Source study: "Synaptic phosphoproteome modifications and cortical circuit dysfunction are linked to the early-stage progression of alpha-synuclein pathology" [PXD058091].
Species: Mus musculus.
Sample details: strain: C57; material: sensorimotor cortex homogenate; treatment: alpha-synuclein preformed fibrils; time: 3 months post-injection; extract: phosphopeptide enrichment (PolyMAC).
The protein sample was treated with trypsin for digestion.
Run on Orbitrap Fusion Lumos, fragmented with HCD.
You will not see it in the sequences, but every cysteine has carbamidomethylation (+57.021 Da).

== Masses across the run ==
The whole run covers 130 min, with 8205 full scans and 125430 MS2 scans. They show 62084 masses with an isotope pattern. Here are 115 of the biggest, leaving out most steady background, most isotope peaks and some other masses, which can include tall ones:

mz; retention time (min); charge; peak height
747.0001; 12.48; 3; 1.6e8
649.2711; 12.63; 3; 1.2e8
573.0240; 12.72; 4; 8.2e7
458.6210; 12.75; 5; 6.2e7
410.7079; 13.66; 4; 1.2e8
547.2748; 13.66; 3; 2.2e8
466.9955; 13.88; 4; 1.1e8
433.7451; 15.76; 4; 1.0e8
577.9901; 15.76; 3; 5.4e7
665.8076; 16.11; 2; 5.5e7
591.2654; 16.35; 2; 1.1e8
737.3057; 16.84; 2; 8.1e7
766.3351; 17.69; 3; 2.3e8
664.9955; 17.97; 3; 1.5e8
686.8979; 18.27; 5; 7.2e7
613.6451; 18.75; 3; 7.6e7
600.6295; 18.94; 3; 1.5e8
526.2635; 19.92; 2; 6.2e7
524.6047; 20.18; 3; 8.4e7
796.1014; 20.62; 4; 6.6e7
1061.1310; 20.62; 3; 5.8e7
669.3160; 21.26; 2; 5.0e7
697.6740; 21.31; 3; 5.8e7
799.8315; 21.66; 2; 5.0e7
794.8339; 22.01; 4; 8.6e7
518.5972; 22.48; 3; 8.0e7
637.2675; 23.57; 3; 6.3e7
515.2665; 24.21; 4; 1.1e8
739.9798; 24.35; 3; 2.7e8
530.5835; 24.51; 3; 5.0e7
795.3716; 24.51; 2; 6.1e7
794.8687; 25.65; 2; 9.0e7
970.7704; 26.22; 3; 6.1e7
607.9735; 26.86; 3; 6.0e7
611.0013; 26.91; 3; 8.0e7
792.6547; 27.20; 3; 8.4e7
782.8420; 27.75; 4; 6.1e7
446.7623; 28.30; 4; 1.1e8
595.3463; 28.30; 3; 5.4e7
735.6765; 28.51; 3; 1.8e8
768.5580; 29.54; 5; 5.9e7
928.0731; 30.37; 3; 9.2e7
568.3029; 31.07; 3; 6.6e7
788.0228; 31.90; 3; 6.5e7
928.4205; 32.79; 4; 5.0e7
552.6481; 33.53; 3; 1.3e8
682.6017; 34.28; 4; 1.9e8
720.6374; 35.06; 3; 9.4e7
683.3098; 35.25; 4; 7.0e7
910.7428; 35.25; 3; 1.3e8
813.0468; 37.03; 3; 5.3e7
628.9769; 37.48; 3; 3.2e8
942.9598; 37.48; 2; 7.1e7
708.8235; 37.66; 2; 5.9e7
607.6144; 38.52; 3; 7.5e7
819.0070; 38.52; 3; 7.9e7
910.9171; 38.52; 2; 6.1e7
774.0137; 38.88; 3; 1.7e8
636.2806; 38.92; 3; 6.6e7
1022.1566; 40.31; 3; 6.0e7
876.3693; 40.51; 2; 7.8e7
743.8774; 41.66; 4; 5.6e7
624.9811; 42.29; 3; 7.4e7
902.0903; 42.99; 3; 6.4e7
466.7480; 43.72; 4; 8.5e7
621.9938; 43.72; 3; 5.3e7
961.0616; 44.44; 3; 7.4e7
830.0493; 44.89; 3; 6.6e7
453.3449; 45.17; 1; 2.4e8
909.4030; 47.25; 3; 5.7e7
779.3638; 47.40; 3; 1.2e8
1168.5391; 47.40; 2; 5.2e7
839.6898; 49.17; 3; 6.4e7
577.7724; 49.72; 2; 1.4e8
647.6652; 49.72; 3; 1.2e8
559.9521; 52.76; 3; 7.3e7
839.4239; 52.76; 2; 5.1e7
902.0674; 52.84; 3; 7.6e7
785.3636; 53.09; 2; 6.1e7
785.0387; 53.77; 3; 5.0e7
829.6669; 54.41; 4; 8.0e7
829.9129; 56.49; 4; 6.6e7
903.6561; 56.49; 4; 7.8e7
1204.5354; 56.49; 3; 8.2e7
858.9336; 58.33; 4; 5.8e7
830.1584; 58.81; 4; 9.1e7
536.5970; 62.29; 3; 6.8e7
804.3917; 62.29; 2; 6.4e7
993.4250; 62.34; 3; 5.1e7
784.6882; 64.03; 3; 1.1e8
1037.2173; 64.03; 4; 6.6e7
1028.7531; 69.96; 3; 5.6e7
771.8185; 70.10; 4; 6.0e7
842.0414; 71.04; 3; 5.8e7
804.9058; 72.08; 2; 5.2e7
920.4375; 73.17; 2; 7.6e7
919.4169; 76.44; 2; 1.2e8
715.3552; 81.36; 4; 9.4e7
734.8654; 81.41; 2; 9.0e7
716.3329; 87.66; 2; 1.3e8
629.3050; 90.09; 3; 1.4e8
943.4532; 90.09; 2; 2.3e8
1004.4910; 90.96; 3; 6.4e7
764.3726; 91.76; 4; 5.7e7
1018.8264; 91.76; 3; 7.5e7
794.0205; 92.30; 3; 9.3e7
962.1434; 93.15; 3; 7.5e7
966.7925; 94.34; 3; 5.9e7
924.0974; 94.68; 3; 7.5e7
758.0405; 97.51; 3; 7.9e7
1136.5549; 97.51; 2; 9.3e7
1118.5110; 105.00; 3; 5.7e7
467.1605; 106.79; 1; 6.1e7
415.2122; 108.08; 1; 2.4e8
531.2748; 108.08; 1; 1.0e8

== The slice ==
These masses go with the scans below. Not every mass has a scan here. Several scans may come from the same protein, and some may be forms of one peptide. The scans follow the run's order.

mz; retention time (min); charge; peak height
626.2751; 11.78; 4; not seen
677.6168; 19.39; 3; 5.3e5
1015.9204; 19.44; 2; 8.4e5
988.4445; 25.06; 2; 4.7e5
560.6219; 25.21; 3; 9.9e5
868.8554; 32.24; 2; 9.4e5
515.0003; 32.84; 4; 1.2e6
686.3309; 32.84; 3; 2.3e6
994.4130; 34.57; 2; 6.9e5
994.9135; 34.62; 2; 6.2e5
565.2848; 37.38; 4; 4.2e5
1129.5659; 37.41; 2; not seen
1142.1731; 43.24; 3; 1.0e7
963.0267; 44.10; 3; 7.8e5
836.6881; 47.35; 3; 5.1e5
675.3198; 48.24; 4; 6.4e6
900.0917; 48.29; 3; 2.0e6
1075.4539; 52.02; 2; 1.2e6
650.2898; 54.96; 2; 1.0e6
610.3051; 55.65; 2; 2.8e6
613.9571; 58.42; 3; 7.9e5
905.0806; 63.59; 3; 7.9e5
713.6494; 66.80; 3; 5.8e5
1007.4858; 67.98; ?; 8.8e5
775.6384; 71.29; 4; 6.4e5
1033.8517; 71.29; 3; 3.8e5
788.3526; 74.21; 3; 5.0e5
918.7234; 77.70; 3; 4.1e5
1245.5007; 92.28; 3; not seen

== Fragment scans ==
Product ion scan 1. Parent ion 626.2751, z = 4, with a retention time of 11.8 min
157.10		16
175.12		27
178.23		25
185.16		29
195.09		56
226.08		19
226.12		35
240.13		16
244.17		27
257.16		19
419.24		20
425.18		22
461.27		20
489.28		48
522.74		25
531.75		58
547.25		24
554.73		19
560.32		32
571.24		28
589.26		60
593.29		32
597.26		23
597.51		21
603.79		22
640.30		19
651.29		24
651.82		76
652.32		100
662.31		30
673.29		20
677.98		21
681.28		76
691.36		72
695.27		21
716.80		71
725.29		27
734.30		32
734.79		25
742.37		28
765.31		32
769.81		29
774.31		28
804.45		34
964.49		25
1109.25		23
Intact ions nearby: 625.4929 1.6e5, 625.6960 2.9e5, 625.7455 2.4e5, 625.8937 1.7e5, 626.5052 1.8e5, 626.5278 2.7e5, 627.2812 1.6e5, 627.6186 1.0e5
Suggested sequence: GHETSGNTDHSTENACLTEGKEK
Probability correct: 90%
Peak labels:
y4+ 461.27
y6+ 691.36
y7+ 804.45
y8+ 964.49
b2+ 195.09
b4+ 425.18
b14++ 734.30
b15++ 769.81
b19+++ 681.28
b14-H2O++ 725.29

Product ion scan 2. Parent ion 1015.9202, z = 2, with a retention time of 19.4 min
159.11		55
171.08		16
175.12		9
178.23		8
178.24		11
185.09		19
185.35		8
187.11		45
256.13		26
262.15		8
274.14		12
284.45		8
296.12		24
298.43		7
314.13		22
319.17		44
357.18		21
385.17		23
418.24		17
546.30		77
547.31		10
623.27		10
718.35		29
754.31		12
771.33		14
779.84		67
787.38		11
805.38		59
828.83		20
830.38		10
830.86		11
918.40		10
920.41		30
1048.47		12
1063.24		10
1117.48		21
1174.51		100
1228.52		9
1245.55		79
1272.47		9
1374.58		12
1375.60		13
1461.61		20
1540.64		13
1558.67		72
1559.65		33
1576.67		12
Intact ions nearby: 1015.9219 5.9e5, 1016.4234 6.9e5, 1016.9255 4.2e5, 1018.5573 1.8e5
Suggested sequence: SVSTPSEAGS[Phospho]QDSGDGAVGSR
Probability correct: 99%
Peak labels:
y1+ 175.12
y2+ 262.15
y3+ 319.17
y4+ 418.24
y6+ 546.30
y8+ 718.35
y9+ 805.38
y10+ 920.41
y11+ 1048.47
y17++ 828.83
b2+ 187.11
b3+ 274.14
y9-H2O+ 787.38
y12-H3PO4+ 1117.48
y13-H3PO4+ 1174.51
y14-H3PO4+ 1245.55
y14-H3PO4++ 623.27
y15-H3PO4+ 1374.58
y16-H3PO4+ 1461.61
y17-H3PO4+ 1558.67
y17-H3PO4++ 779.84
b3-H2O+ 256.13
b4-H2O+ 357.18
a2+ 159.11
int(PS) 185.09
int(PSE-H2O) 296.12
int(PSE) 314.13
int(PSEA) 385.17

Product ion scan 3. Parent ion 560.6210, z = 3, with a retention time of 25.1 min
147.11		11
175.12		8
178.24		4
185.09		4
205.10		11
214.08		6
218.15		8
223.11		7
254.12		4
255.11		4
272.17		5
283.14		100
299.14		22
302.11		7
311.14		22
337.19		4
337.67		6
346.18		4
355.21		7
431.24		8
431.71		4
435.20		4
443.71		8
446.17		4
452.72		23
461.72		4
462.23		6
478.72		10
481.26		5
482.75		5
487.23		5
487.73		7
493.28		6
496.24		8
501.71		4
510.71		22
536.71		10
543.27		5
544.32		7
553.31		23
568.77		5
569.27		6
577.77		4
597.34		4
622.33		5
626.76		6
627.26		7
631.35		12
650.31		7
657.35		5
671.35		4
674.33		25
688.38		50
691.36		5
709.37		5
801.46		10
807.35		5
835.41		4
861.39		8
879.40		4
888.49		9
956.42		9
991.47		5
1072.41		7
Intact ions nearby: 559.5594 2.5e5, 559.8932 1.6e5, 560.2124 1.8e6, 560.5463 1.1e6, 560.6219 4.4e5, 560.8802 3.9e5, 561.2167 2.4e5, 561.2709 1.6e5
Suggested sequence: KKS[Phospho]PSSPSLGSLQQR
Probability correct: 45%
Next best: KKSPSS[Phospho]PSLGSLQQR [35%]; KKSPS[Phospho]SPSLGSLQQR [15%]
The site of the modification is ambiguous.
Peak labels under the best match:
y1+ 175.12
y3+ 431.24
y4+ 544.32
y5+ 631.35
y6+ 688.38
y7+ 801.46
y8+ 888.49
y9++ 493.28
b8+ 879.40
b11++ 568.77
y6-NH3+ 671.35
b6-H3PO4+ 597.34
b8-H2O+ 861.39
b11++ M+1 569.27

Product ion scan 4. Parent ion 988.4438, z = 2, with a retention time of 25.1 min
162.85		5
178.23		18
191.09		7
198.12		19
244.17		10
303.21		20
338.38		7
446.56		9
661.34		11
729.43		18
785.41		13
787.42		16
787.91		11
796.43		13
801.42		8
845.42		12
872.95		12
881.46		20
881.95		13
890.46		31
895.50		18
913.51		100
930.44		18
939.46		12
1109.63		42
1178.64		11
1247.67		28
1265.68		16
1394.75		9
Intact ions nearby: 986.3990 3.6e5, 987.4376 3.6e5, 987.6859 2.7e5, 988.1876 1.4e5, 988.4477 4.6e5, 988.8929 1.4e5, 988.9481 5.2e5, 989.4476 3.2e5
Suggested sequence: TSS[Phospho]KESS[Phospho]PVPSPTLDRK
Probability correct: 70%
Next best: TS[Phospho]SKESS[Phospho]PVPSPTLDRK [15%]; T[Phospho]SSKESS[Phospho]PVPSPTLDRK [5%]
The site of the modification is ambiguous.
Peak labels under the best match:
y2+ 303.21
y6+ 729.43
y8+ 913.51
y10+ 1109.63
y8-H2O+ 895.50
y11-H3PO4+ 1178.64
y12-H3PO4+ 1265.68
y13-H3PO4+ 1394.75
y15-H3PO4++ 845.42
precursor-H3PO4++ 939.46

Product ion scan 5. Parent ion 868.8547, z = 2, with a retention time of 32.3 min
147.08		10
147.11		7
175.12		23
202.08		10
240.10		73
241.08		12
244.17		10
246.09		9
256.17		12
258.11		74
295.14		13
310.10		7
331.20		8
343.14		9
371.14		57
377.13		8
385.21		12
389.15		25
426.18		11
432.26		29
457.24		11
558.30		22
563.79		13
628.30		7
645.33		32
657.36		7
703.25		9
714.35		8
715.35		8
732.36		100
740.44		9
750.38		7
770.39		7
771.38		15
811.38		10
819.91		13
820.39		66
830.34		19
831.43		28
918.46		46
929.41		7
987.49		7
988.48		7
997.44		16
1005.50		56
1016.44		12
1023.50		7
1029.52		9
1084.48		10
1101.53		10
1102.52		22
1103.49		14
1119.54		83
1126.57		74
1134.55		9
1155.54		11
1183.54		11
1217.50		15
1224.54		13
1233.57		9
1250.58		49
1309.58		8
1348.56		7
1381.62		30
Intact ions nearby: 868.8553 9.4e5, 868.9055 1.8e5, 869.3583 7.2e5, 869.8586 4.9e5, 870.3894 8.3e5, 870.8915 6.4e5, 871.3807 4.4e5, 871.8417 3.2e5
Suggested sequence: EQMMNSSVSSGS[Phospho]GSLR
Probability correct: 85%
Next best: EQMMNSSVSS[Phospho]GSGSLR [5%]
The site of the modification is ambiguous.
Peak labels under the best match:
y1+ 175.12
y4+ 432.26
y8+ 830.34
y9+ 929.41
y10+ 1016.44
y11+ 1103.49
y12+ 1217.50
y13+ 1348.56
b2+ 258.11
b3+ 389.15
y6-H3PO4+ 558.30
y7-H3PO4+ 645.33
y8-H3PO4+ 732.36
y9-H3PO4+ 831.43
y10-H3PO4+ 918.46
y11-H3PO4+ 1005.50
y12-H3PO4+ 1119.54
y13-H3PO4+ 1250.58
y14-H3PO4+ 1381.62
b2-H2O+ 240.10
b2-NH3+ 241.08
b3-H2O+ 371.14
b6-H2O+ 703.25
int(NS) 202.08
int(MN) 246.09
int(MMN) 377.13

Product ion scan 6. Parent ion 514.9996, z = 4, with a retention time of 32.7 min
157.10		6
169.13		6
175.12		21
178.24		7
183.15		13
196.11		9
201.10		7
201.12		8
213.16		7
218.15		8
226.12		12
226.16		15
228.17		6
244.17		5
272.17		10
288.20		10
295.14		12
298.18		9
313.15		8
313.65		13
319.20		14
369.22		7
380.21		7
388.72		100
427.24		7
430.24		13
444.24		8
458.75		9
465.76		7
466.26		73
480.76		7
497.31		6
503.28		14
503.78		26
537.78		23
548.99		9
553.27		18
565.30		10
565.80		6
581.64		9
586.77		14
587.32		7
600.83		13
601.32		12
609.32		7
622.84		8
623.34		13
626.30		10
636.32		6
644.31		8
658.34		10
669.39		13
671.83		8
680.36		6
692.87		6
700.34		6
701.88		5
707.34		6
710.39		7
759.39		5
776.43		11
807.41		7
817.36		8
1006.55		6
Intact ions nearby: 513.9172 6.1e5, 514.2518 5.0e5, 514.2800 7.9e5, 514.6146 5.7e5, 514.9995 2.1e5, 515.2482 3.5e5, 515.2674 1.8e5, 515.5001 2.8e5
Suggested sequence: LSMPQSAAVNTT[Phospho]PPHNRR
Probability correct: 95%
Peak labels:
y1+ 175.12
y6+ 776.43
y6++ 388.72
y9++ 586.77
y11++ 671.83
y12++ 707.34
b2+ 201.12
b6+ 644.31
y4-NH3+ 565.30
y6-NH3+ 759.39
y6-NH3++ 380.21
y7-H3PO4++ 430.24
y8-H3PO4++ 480.76
y9-H3PO4++ 537.78
y10-H3PO4++ 587.32
y11-H3PO4++ 622.84
y12-H3PO4++ 658.34
y13-H3PO4++ 701.88
b6-H2O+ 626.30
int(PQS-H2O) 295.14
int(PQS) 313.15
y11-H3PO4++ M+1 623.34

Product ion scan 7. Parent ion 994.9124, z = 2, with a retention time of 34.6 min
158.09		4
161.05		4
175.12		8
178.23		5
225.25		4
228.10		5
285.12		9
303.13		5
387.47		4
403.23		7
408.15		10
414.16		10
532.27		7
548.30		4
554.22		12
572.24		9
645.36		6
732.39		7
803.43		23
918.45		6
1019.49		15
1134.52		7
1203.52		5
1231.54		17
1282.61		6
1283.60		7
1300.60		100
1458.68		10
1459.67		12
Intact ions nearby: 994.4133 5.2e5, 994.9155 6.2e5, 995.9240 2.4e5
Suggested sequence: GSGTESAPS[Phospho]DTDASLEVER via the M+1 peak
Probability correct: 95%
Peak labels:
y1+ 175.12
y3+ 403.23
y4+ 532.27
y5+ 645.36
y6+ 732.39
y7+ 803.43
y8+ 918.45
y9+ 1019.49
y10+ 1134.52
b4+ 303.13
y1-NH3+ 158.09
y12-H3PO4+ 1300.60
y14-H3PO4+ 1458.68
b4-H2O+ 285.12
b5-H2O+ 414.16
b7-H2O+ 572.24
y14-H3PO4+ M+1 1459.67

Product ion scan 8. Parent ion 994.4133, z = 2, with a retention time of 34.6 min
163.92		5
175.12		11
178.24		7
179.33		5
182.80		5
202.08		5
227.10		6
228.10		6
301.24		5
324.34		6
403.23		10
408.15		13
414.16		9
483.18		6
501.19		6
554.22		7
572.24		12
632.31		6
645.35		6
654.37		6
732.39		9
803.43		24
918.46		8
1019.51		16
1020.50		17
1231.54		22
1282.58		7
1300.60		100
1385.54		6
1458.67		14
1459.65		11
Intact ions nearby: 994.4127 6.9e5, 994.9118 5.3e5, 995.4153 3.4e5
Suggested sequence: GSGTESAPS[Phospho]DTDASLEVER
Probability correct: 95%
Peak labels:
y1+ 175.12
y3+ 403.23
y5+ 645.35
y6+ 732.39
y7+ 803.43
y8+ 918.46
y9+ 1019.51
b3+ 202.08
y12-H3PO4+ 1300.60
y14-H3PO4+ 1458.67
b5-H2O+ 414.16
b6-H2O+ 501.19
b7-H2O+ 572.24

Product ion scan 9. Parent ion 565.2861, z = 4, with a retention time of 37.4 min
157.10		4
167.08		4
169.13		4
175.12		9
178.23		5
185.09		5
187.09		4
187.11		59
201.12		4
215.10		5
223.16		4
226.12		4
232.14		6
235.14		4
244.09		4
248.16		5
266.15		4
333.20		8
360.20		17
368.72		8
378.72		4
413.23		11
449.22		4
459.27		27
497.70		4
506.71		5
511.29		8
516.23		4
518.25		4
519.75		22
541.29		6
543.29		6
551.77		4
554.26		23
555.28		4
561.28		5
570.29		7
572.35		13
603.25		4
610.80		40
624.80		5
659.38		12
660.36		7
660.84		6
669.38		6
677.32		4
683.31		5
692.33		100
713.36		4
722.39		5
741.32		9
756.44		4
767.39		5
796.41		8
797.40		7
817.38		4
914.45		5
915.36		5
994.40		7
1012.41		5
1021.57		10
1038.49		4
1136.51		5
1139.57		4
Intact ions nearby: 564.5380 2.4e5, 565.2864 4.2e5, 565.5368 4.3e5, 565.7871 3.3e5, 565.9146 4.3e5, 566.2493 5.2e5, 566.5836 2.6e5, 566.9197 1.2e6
Suggested sequence: EKKEPVANQDPVS[Phospho]PSLVQGR
Probability correct: 90%
Peak labels:
y1+ 175.12
y2+ 232.14
y3+ 360.20
y4+ 459.27
y5+ 572.35
y6+ 659.38
y7+ 756.44
y7++ 378.72
b10+ 1139.57
b10++ 570.29
y8-H3PO4++ 413.23
y10-H3PO4+ 1021.57
y10-H3PO4++ 511.29
y10-NH3++ 551.77
b10-H2O++ 561.28

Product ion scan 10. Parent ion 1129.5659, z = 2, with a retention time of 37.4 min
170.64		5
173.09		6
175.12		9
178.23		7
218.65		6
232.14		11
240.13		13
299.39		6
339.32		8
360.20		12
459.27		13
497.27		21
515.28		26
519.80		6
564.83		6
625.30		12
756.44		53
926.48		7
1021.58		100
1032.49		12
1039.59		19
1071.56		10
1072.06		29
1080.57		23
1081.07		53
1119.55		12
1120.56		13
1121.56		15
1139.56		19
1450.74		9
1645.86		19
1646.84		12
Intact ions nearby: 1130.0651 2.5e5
The same neutral mass as scan 9, at another charge and at about the same time. Recurring here: scan 9's b10+, y1+, y2+, y3+, y4+ and y7+.
Suggested sequence: EKKEPVANQDPVS[Phospho]PSLVQGR
Probability correct: 90%
Peak labels:
y1+ 175.12
y2+ 232.14
y3+ 360.20
y4+ 459.27
y7+ 756.44
y10+ 1119.55
b4+ 515.28
b10+ 1139.56
y10-H3PO4+ 1021.58
y16-H3PO4+ 1645.86
b2-H2O+ 240.13
b4-H2O+ 497.27
b10-H2O+ 1121.56
precursor-H3PO4++ 1080.57
precursor-H2O++ 1120.56
int(PVANQD) 625.30
precursor-H3PO4++ M+1 1081.07

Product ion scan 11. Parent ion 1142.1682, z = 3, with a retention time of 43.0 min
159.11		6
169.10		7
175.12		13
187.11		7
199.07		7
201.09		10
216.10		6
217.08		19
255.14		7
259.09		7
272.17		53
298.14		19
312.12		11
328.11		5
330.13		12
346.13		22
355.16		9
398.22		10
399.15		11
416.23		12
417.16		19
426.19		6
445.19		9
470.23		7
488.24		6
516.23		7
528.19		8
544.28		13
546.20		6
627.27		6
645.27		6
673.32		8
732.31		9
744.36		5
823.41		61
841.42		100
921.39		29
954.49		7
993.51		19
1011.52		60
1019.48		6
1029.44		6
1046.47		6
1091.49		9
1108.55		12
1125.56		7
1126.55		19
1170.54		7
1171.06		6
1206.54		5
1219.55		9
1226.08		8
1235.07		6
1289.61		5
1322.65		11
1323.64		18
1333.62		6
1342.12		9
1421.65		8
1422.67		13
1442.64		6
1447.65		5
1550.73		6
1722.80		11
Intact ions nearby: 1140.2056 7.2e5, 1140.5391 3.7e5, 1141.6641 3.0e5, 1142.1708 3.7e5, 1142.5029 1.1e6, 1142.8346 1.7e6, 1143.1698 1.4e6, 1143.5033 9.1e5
Suggested sequence: VSEEAESQQWDTSKGDQVS[Phospho]QNGLPAEQGSPR
Probability correct: 70%
Next best: VSEEAESQQWDTS[Phospho]KGDQVSQNGLPAEQGSPR [15%]; VSEEAESQQWDT[Phospho]SKGDQVSQNGLPAEQGSPR [10%]
The site of the modification is ambiguous.
Peak labels under the best match:
y1+ 175.12
y2+ 272.17
y4+ 416.23
y5+ 544.28
y6+ 673.32
y7+ 744.36
y8+ 841.42
y9+ 954.49
y10+ 1011.52
y11+ 1125.56
b2+ 187.11
b4+ 445.19
b5+ 516.23
b6+ 645.27
b7+ 732.31
y2-NH3+ 255.14
y4-H2O+ 398.22
y8-H2O+ 823.41
y10-H2O+ 993.51
y11-NH3+ 1108.55
y13-H3PO4+ 1322.65
b2-H2O+ 169.10
b3-H2O+ 298.14
b6-H2O+ 627.27
a2+ 159.11
a5+ 488.24
int(SE-H2O) 199.07
int(EA) 201.09
int(SQ) 216.10
int(SE) 217.08
int(EE) 259.09
int(EEA-H2O) 312.12
int(SEE-H2O) 328.11
int(EEA) 330.13
int(SEE) 346.13
int(SEEA) 417.16

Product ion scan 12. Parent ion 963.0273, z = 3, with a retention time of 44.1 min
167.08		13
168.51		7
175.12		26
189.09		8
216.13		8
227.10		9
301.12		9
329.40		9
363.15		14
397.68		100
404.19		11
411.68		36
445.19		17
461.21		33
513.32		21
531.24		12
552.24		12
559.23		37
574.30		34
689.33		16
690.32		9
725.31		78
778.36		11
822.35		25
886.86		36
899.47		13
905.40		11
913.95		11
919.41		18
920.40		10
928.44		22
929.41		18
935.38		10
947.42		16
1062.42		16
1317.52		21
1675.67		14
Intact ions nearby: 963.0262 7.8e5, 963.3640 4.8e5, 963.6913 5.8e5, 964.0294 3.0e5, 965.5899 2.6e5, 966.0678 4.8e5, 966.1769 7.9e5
Suggested sequence: [Acetyl]-MDRNPS[Phospho]PPPPTCGS[Phospho]EDEEDLGGGDR
Probability correct: 85%
Next best: [Acetyl]-MDRNPS[Phospho]PPPPT[Phospho]CGSEDEEDLGGGDR [10%]
The site of the modification is ambiguous.
Peak labels under the best match:
y1+ 175.12
y4+ 404.19
y5+ 461.21
y6+ 574.30
y7+ 689.33
y9+ 947.42
y10+ 1062.42
b3+ 445.19
b4+ 559.23
y9-H2O+ 929.41
y13-H3PO4+ 1317.52
y16-H3PO4+ 1675.67
y17-H3PO4++ 886.86
y18-H3PO4++ 935.38
b6-H3PO4+ 725.31
b6-H3PO4++ 363.15
b7-H3PO4+ 822.35
b7-H3PO4++ 411.68
b8-H3PO4+ 919.41
a4+ 531.24

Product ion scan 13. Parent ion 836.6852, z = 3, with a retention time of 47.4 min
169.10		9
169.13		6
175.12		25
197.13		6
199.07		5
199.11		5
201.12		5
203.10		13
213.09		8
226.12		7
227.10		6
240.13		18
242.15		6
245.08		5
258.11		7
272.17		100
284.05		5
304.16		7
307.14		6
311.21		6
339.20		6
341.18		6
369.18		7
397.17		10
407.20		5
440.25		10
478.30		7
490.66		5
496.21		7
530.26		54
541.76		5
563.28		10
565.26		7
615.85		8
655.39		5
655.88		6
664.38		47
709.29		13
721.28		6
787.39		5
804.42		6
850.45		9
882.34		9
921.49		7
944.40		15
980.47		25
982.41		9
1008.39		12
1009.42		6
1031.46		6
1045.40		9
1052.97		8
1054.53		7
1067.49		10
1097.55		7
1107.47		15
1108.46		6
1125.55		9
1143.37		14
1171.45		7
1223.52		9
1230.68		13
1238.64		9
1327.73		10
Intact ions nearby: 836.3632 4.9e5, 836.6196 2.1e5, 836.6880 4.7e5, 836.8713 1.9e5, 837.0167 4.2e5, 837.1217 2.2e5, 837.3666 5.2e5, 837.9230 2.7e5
Suggested sequence: S[Phospho]QNSHGSSDYINASPIMDHDPR
Probability correct: 30%
Next best: SQNS[Phospho]HGSSDYINASPIMDHDPR [25%]; SQNSHGSS[Phospho]DYINASPIMDHDPR [15%]; SQNSHGS[Phospho]SDYINASPIMDHDPR [15%]
The site of the modification is ambiguous.
Peak labels under the best match:
y1+ 175.12
y2+ 272.17
y8+ 980.47
y9+ 1067.49
b9++ 490.66
b10+ 1143.37
b13++ 721.28
b9-H3PO4+ 882.34
b10-H3PO4+ 1045.40
int(PIMDHD) 709.29

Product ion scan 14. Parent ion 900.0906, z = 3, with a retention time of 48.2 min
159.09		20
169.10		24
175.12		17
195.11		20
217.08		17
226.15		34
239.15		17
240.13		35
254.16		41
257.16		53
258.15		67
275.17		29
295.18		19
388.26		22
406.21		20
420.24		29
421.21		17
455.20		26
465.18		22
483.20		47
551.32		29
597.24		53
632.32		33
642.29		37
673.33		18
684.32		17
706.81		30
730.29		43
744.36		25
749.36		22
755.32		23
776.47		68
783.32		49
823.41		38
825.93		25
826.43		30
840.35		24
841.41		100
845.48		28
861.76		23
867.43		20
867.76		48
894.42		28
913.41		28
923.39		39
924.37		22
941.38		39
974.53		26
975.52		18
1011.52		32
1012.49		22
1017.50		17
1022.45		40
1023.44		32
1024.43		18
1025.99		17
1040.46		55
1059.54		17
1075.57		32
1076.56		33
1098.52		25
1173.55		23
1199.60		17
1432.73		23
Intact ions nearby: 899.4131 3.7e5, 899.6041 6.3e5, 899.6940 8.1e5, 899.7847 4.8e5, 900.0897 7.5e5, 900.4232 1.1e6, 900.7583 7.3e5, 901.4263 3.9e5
Suggested sequence: GGSGSHNWGTVKDELTES[Phospho]PKYIQK
Probability correct: 98%
Peak labels:
y2+ 275.17
y3+ 388.26
y4+ 551.32
y6+ 776.47
y9+ 1173.55
b6+ 483.20
b7+ 597.24
b8+ 783.32
b9+ 840.35
b10+ 941.38
b11+ 1040.46
b13++ 642.29
b14++ 706.81
y2-H2O+ 257.16
y2-NH3+ 258.15
y7-H3PO4+ 845.48
y8-H3PO4+ 974.53
y9-H3PO4+ 1075.57
y12-H3PO4+ 1432.73
y18-H3PO4++ 1059.54
b6-H2O+ 465.18
b10-H2O+ 923.39
b10-NH3+ 924.37
b11-H2O+ 1022.45
b11-NH3+ 1023.44
a6+ 455.20
a8+ 755.32
precursor-H3PO4+++ 867.43
precursor-NH3+++ 894.42
int(PK) 226.15
W immonium 159.09
precursor-H3PO4+++ M+1 867.76

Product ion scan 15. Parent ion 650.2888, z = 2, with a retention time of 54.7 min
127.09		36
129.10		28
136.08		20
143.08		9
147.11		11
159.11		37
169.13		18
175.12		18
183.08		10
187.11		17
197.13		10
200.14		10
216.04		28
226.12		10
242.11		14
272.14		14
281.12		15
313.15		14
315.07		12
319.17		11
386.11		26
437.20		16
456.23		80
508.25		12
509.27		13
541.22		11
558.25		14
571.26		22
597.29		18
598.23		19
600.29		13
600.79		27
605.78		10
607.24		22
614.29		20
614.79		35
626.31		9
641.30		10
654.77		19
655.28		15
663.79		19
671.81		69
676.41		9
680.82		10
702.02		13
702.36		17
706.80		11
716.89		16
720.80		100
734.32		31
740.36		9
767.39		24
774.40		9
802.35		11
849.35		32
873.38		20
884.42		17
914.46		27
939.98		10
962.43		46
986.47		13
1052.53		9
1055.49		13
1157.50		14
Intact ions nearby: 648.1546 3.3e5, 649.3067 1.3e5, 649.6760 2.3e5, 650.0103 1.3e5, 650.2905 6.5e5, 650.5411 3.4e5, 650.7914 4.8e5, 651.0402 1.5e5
Suggested sequence: AAY[Phospho]FGIYDTAK
Probability correct: 90%
Peak labels:
y1+ 147.11
y5+ 597.29
y7+ 767.39
y8+ 914.46
y9+ 1157.50
b2+ 143.08
b3+ 386.11
y1-H2O+ 129.10
y2-H2O+ 200.14
Y immonium 136.08
Y(ph) immonium 216.04

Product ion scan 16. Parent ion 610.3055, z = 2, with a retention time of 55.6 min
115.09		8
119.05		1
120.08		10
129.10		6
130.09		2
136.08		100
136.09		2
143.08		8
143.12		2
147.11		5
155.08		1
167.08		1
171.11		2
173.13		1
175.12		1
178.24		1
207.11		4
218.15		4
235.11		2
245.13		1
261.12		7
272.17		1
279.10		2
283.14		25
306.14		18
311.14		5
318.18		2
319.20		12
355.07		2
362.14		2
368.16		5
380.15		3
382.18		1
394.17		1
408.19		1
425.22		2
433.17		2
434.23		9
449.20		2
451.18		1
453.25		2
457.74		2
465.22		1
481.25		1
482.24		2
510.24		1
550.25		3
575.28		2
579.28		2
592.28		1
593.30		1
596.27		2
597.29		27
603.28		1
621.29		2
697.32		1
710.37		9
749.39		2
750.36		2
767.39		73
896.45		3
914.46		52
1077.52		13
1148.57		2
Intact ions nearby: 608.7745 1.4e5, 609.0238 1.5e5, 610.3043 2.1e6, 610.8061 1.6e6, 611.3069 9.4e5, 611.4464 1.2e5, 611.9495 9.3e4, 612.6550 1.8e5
Relative to scan 15, the neutral mass is about 79.97 Da lighter. The peaks in common include that scan's b2+, y1+, y5+, y7+ and y8+. Shifted by that mass: scan 15's b3+ to 306.14, y9+ to 1077.52.
Suggested sequence: AAYFGIYDTAK
Probability correct: 99%
Peak labels:
y1+ 147.11
y2+ 218.15
y3+ 319.20
y4+ 434.23
y5+ 597.29
y6+ 710.37
y7+ 767.39
y8+ 914.46
y8++ 457.74
y9+ 1077.52
y10+ 1148.57
b2+ 143.08
b3+ 306.14
b5+ 510.24
y1-H2O+ 129.10
y1-NH3+ 130.09
y5-H2O+ 579.28
y7-H2O+ 749.39
y7-NH3+ 750.36
y8-H2O+ 896.45
a2+ 115.09
a5+ 482.24
int(GI-CO) 143.12
int(GI) 171.11
int(AY-CO) 207.11
int(AY) 235.11
int(YD) 279.10
int(YF-CO) 283.14
int(YF) 311.14
int(FGI) 318.18
int(YDT-H2O) 362.14
int(YFG) 368.16
int(YDT) 380.15
int(AYF) 382.18
int(GIYD) 449.20
int(YDTA) 451.18
int(YFGI) 481.25
F immonium 120.08
Y immonium 136.08

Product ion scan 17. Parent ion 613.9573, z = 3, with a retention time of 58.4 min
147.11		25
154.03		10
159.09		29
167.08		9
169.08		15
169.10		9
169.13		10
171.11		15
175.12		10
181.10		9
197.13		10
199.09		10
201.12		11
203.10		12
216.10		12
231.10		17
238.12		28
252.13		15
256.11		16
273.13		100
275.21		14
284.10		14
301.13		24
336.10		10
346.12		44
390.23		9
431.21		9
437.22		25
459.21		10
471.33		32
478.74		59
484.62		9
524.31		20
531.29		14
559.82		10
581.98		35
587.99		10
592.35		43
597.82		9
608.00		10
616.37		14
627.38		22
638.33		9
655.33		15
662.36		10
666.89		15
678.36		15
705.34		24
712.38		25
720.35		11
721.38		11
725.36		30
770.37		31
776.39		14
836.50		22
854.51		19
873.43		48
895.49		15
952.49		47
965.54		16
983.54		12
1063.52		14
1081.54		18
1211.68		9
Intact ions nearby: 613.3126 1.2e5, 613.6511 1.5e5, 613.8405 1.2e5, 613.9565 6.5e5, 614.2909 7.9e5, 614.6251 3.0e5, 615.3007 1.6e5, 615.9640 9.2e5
Suggested sequence: NWTEDIEGGISS[Phospho]PVKK
Probability correct: 95%
Peak labels:
y1+ 147.11
y2+ 275.21
y4+ 471.33
y5+ 638.33
y6+ 725.36
y9+ 952.49
y10+ 1081.54
y11++ 597.82
y12++ 655.33
y14++ 770.37
b2+ 301.13
y6-H3PO4+ 627.38
y9-H3PO4+ 854.51
y10-H3PO4+ 983.54
y10-H2O+ 1063.52
y12-H3PO4+ 1211.68
y14-H3PO4++ 721.38
b2-NH3+ 284.10
a2+ 273.13
int(TED) 346.12
W immonium 159.09

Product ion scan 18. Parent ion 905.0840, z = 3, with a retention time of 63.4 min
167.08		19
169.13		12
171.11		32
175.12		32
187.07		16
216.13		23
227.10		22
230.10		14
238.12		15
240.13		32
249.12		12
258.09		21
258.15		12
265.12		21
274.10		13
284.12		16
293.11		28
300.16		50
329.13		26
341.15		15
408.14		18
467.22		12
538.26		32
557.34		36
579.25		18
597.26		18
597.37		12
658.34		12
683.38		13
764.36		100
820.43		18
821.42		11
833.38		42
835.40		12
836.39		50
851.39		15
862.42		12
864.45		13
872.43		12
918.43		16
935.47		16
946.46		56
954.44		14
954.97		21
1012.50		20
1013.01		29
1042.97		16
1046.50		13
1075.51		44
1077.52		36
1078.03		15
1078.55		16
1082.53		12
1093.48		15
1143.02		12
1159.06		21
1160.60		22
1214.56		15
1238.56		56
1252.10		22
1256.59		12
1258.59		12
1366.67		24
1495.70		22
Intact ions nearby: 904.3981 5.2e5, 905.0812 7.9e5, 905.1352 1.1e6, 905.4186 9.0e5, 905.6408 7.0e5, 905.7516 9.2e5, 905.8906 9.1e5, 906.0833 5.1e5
Suggested sequence: LGEYEDVSKVEKYEIS[Phospho]PEAYER
Probability correct: 99%
Peak labels:
y1+ 175.12
y3+ 467.22
y4+ 538.26
y6+ 764.36
y15++ 954.44
b2+ 171.11
b3+ 300.16
b14++ 835.40
y7-H3PO4+ 833.38
y8-H3PO4+ 946.46
y9-H3PO4+ 1075.51
y10-H3PO4+ 1238.56
y11-H3PO4+ 1366.67
y12-H3PO4+ 1495.70
y17-H3PO4++ 1012.50
precursor-H3PO4+++ 872.43
int(GE) 187.07
int(SK) 216.13
int(PE) 227.10
int(EK-H2O) 240.13
int(EK) 258.15
int(EY-CO) 265.12
int(EY) 293.11
int(YED) 408.14
y17-H3PO4++ M+1 1013.01

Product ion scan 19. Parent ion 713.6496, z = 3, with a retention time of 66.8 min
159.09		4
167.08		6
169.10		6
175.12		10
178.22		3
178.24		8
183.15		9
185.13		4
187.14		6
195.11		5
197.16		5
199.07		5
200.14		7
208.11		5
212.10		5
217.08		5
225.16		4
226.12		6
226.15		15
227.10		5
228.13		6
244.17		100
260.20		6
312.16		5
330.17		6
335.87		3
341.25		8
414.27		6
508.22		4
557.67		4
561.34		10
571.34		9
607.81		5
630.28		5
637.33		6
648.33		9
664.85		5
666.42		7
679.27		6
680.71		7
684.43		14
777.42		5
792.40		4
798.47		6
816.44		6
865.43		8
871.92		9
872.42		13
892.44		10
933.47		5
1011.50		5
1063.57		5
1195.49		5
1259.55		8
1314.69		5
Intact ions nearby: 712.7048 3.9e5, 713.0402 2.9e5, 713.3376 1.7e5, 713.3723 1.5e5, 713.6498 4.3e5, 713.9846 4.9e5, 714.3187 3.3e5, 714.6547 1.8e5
Suggested sequence: KIVETINS[Phospho]DS[Phospho]DSEFGIPK
Probability correct: 90%
Peak labels:
y2+ 244.17
y4+ 414.27
y5+ 561.34
y7+ 777.42
y8+ 892.44
b3+ 341.25
b5+ 571.34
b6+ 684.43
b7+ 798.47
y2-H2O+ 226.15
y12-H3PO4++ 679.27
b2-NH3+ 225.16
b6-H2O+ 666.42
int(SE-H2O) 199.07
int(IN-CO) 200.14
int(SE) 217.08
int(IN) 228.13
int(VET-H2O) 312.16
int(VET) 330.17

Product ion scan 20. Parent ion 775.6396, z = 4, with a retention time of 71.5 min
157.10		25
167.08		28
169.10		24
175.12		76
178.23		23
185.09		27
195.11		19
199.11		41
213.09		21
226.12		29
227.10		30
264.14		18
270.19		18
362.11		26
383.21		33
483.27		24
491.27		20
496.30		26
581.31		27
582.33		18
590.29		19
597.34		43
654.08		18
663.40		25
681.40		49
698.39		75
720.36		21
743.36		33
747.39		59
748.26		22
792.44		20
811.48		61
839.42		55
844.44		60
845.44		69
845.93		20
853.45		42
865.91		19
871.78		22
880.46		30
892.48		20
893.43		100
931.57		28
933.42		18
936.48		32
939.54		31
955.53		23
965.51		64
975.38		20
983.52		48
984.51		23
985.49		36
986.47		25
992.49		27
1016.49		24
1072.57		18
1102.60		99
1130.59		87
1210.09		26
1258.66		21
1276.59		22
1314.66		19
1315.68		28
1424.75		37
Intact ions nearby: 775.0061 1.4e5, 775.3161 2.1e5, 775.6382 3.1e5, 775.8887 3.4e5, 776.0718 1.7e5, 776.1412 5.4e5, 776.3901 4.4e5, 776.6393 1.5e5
Suggested sequence: LRPQSVQSSFPSPPS[Phospho]PSSDVQLTTLAHR
Probability correct: 95%
Peak labels:
y1+ 175.12
y3+ 383.21
y4+ 496.30
y5+ 597.34
y6+ 698.39
y7+ 811.48
y8+ 939.54
y13+ 1424.75
y16++ 893.43
y18++ 985.49
b2+ 270.19
b5+ 582.33
b6+ 681.40
b9+ 983.52
b10+ 1130.59
b12+ 1314.66
y14-H3PO4++ 747.39
y16-H3PO4++ 844.44
y18-H3PO4++ 936.48
b6-H2O+ 663.40
b7-NH3+ 792.44
b9-H2O+ 965.51
b9-H2O++ 483.27
a9+ 955.53
a10+ 1102.60
int(PS-CO) 157.10
int(PS-H2O) 167.08
int(PS) 185.09
int(PP) 195.11
int(PQ) 226.12
int(PPS[Phospho]) 362.11

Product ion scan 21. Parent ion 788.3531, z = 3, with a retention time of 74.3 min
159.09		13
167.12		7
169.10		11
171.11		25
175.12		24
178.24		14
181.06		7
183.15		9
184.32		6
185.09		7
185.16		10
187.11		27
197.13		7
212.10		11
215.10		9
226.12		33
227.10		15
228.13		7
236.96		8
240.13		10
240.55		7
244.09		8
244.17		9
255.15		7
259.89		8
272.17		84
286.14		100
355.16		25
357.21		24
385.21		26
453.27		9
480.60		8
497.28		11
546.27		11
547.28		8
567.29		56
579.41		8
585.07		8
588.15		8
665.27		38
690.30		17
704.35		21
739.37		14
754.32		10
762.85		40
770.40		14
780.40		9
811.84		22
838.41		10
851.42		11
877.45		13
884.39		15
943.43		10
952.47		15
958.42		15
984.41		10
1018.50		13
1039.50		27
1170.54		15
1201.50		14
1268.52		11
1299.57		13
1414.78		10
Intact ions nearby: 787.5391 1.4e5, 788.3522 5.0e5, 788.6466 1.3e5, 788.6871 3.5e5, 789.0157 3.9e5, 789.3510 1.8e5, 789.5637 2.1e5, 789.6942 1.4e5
Suggested sequence: GLDVLGGEPQEMSTFHPES[Phospho]PR
Probability correct: 99%
Peak labels:
y1+ 175.12
y2+ 272.17
y5+ 665.27
y10+ 1268.52
y13++ 811.84
b2+ 171.11
b3+ 286.14
b4+ 385.21
y2-NH3+ 255.15
y5-H3PO4+ 567.29
y6-H3PO4+ 704.35
y7-H3PO4+ 851.42
y8-H3PO4+ 952.47
y9-H3PO4+ 1039.50
y10-H3PO4+ 1170.54
y11-H3PO4+ 1299.57
y12-H2O++ 754.32
y13-H3PO4++ 762.85
y16-H3PO4++ 884.39
a4+ 357.21
int(DV-CO) 187.11
int(DV) 215.10
int(PQ) 226.12
int(EP) 227.10
int(LGG) 228.13
int(GGE) 244.09
int(EPQ) 355.16

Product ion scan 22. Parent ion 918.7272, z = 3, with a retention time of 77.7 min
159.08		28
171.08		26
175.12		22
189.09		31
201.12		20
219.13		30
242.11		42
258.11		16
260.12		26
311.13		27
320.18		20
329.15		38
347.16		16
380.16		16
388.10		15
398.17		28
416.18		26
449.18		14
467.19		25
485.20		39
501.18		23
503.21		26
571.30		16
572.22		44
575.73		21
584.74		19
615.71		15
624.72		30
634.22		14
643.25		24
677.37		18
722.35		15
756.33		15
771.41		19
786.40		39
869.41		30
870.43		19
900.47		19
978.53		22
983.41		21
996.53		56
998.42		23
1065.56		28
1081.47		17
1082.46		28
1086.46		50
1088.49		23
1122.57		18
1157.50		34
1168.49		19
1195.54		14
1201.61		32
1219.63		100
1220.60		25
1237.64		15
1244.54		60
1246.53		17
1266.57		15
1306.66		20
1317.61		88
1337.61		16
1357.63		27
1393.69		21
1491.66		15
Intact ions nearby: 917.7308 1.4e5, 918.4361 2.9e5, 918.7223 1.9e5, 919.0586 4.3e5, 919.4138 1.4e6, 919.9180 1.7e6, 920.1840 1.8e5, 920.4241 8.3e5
Suggested sequence: ES[Phospho]DRSHSGSSSSLLSAGCFFGDEVR
Probability correct: 25%
Next best: ESDRS[Phospho]HSGSSSSLLSAGCFFGDEVR [20%]; ESDRSHS[Phospho]GSSSSLLSAGCFFGDEVR [10%]; ESDRSHSGSSSS[Phospho]LLSAGCFFGDEVR [10%]
The site of the modification is ambiguous.
Peak labels under the best match:
y1+ 175.12
y6+ 722.35
y7+ 869.41
y9+ 1086.46
y10+ 1157.50
y11+ 1244.54

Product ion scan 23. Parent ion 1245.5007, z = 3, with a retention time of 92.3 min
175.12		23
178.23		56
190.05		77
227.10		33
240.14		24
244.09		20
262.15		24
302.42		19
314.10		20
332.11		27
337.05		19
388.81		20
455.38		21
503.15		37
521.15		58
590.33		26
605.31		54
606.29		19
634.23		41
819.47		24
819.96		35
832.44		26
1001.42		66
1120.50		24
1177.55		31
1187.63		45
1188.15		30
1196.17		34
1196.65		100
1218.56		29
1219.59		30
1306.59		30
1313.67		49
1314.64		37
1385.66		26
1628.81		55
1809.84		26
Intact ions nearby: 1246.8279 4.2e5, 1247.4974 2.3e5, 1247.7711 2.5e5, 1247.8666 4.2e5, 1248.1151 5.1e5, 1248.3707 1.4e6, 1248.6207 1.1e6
Suggested sequence: [Acetyl]-M[Oxidation]DTDLYDEFGNYIGPELDS[Phospho]DEDDDELGRETK
Probability correct: 85%
Peak labels:
y5+ 590.33
y7+ 832.44
y10+ 1177.55
y11+ 1306.59
b1+ 190.05
b4+ 521.15
b5+ 634.23
y18-H3PO4++ 1001.42
b4-H2O+ 503.15
int(DTD-H2O) 314.10
int(DTD) 332.11

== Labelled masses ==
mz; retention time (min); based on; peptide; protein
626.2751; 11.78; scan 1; GHETSGNTDHSTENACLTEGKEK; Tecpr1
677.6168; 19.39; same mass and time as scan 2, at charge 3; SVSTPSEAGS[Phospho]QDSGDGAVGSR; Dync1i2
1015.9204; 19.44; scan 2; SVSTPSEAGS[Phospho]QDSGDGAVGSR; Dync1i2
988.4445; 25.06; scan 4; TSS[Phospho]KESS[Phospho]PVPSPTLDRK (site uncertain); Sptbn1
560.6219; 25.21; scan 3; KKS[Phospho]PSSPSLGSLQQR (site uncertain); Clip3
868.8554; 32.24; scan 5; EQMMNSSVSSGS[Phospho]GSLR (site uncertain); Dlg1
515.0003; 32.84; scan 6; LSMPQSAAVNTT[Phospho]PPHNRR; Ralgapb
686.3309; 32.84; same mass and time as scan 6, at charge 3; LSMPQSAAVNTT[Phospho]PPHNRR; Ralgapb
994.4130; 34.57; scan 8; GSGTESAPS[Phospho]DTDASLEVER; Tecpr1
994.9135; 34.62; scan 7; GSGTESAPS[Phospho]DTDASLEVER via the M+1 peak; Tecpr1
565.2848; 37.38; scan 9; EKKEPVANQDPVS[Phospho]PSLVQGR; Chrm2
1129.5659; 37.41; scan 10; EKKEPVANQDPVS[Phospho]PSLVQGR; Chrm2
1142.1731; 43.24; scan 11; VSEEAESQQWDTSKGDQVS[Phospho]QNGLPAEQGSPR (site uncertain); Sptbn1
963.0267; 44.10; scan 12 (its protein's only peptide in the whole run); [Acetyl]-MDRNPS[Phospho]PPPPTCGS[Phospho]EDEEDLGGGDR (site uncertain); Saal1 (rests on one peptide)
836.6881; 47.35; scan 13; S[Phospho]QNSHGSSDYINASPIMDHDPR (site uncertain); Ptprn2
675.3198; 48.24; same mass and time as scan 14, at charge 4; GGSGSHNWGTVKDELTES[Phospho]PKYIQK; Serbp1
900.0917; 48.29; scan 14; GGSGSHNWGTVKDELTES[Phospho]PKYIQK; Serbp1
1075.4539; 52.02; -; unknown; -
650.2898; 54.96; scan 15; AAY[Phospho]FGIYDTAK; Slc25a5
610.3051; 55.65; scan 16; AAYFGIYDTAK; Slc25a5
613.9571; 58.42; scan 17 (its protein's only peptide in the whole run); NWTEDIEGGISS[Phospho]PVKK; Nfic (rests on one peptide)
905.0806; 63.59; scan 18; LGEYEDVSKVEKYEIS[Phospho]PEAYER; Tbcb
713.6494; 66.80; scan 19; KIVETINS[Phospho]DS[Phospho]DSEFGIPK; Top2b
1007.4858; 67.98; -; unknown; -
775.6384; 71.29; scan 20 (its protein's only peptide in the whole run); LRPQSVQSSFPSPPS[Phospho]PSSDVQLTTLAHR; Aup1 (rests on one peptide)
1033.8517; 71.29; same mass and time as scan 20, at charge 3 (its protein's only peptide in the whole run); LRPQSVQSSFPSPPS[Phospho]PSSDVQLTTLAHR; Aup1 (rests on one peptide)
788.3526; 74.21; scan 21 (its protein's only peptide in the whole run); GLDVLGGEPQEMSTFHPES[Phospho]PR; Fat3 (rests on one peptide)
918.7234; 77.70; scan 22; ES[Phospho]DRSHSGSSSSLLSAGCFFGDEVR (only a guess); Tecpr1, if the peptide is right
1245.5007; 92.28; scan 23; [Acetyl]-M[Oxidation]DTDLYDEFGNYIGPELDS[Phospho]DEDDDELGRETK; Eftud2

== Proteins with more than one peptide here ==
- Scans 1, 7 and 8: 2 peptides of Tectonin beta-propeller repeat-containing protein 1 (Tecpr1, Q80VP0). These scans cover residues 405-423 and 448-470 of its 1166 residues. Scan 22 may belong here too.
- Scans 4 and 11: 2 peptides of Spectrin beta chain, non-erythrocytic 1 (Sptbn1, Q62261). These scans cover residues 2109-2139 and 2158-2174 of its 2363 residues.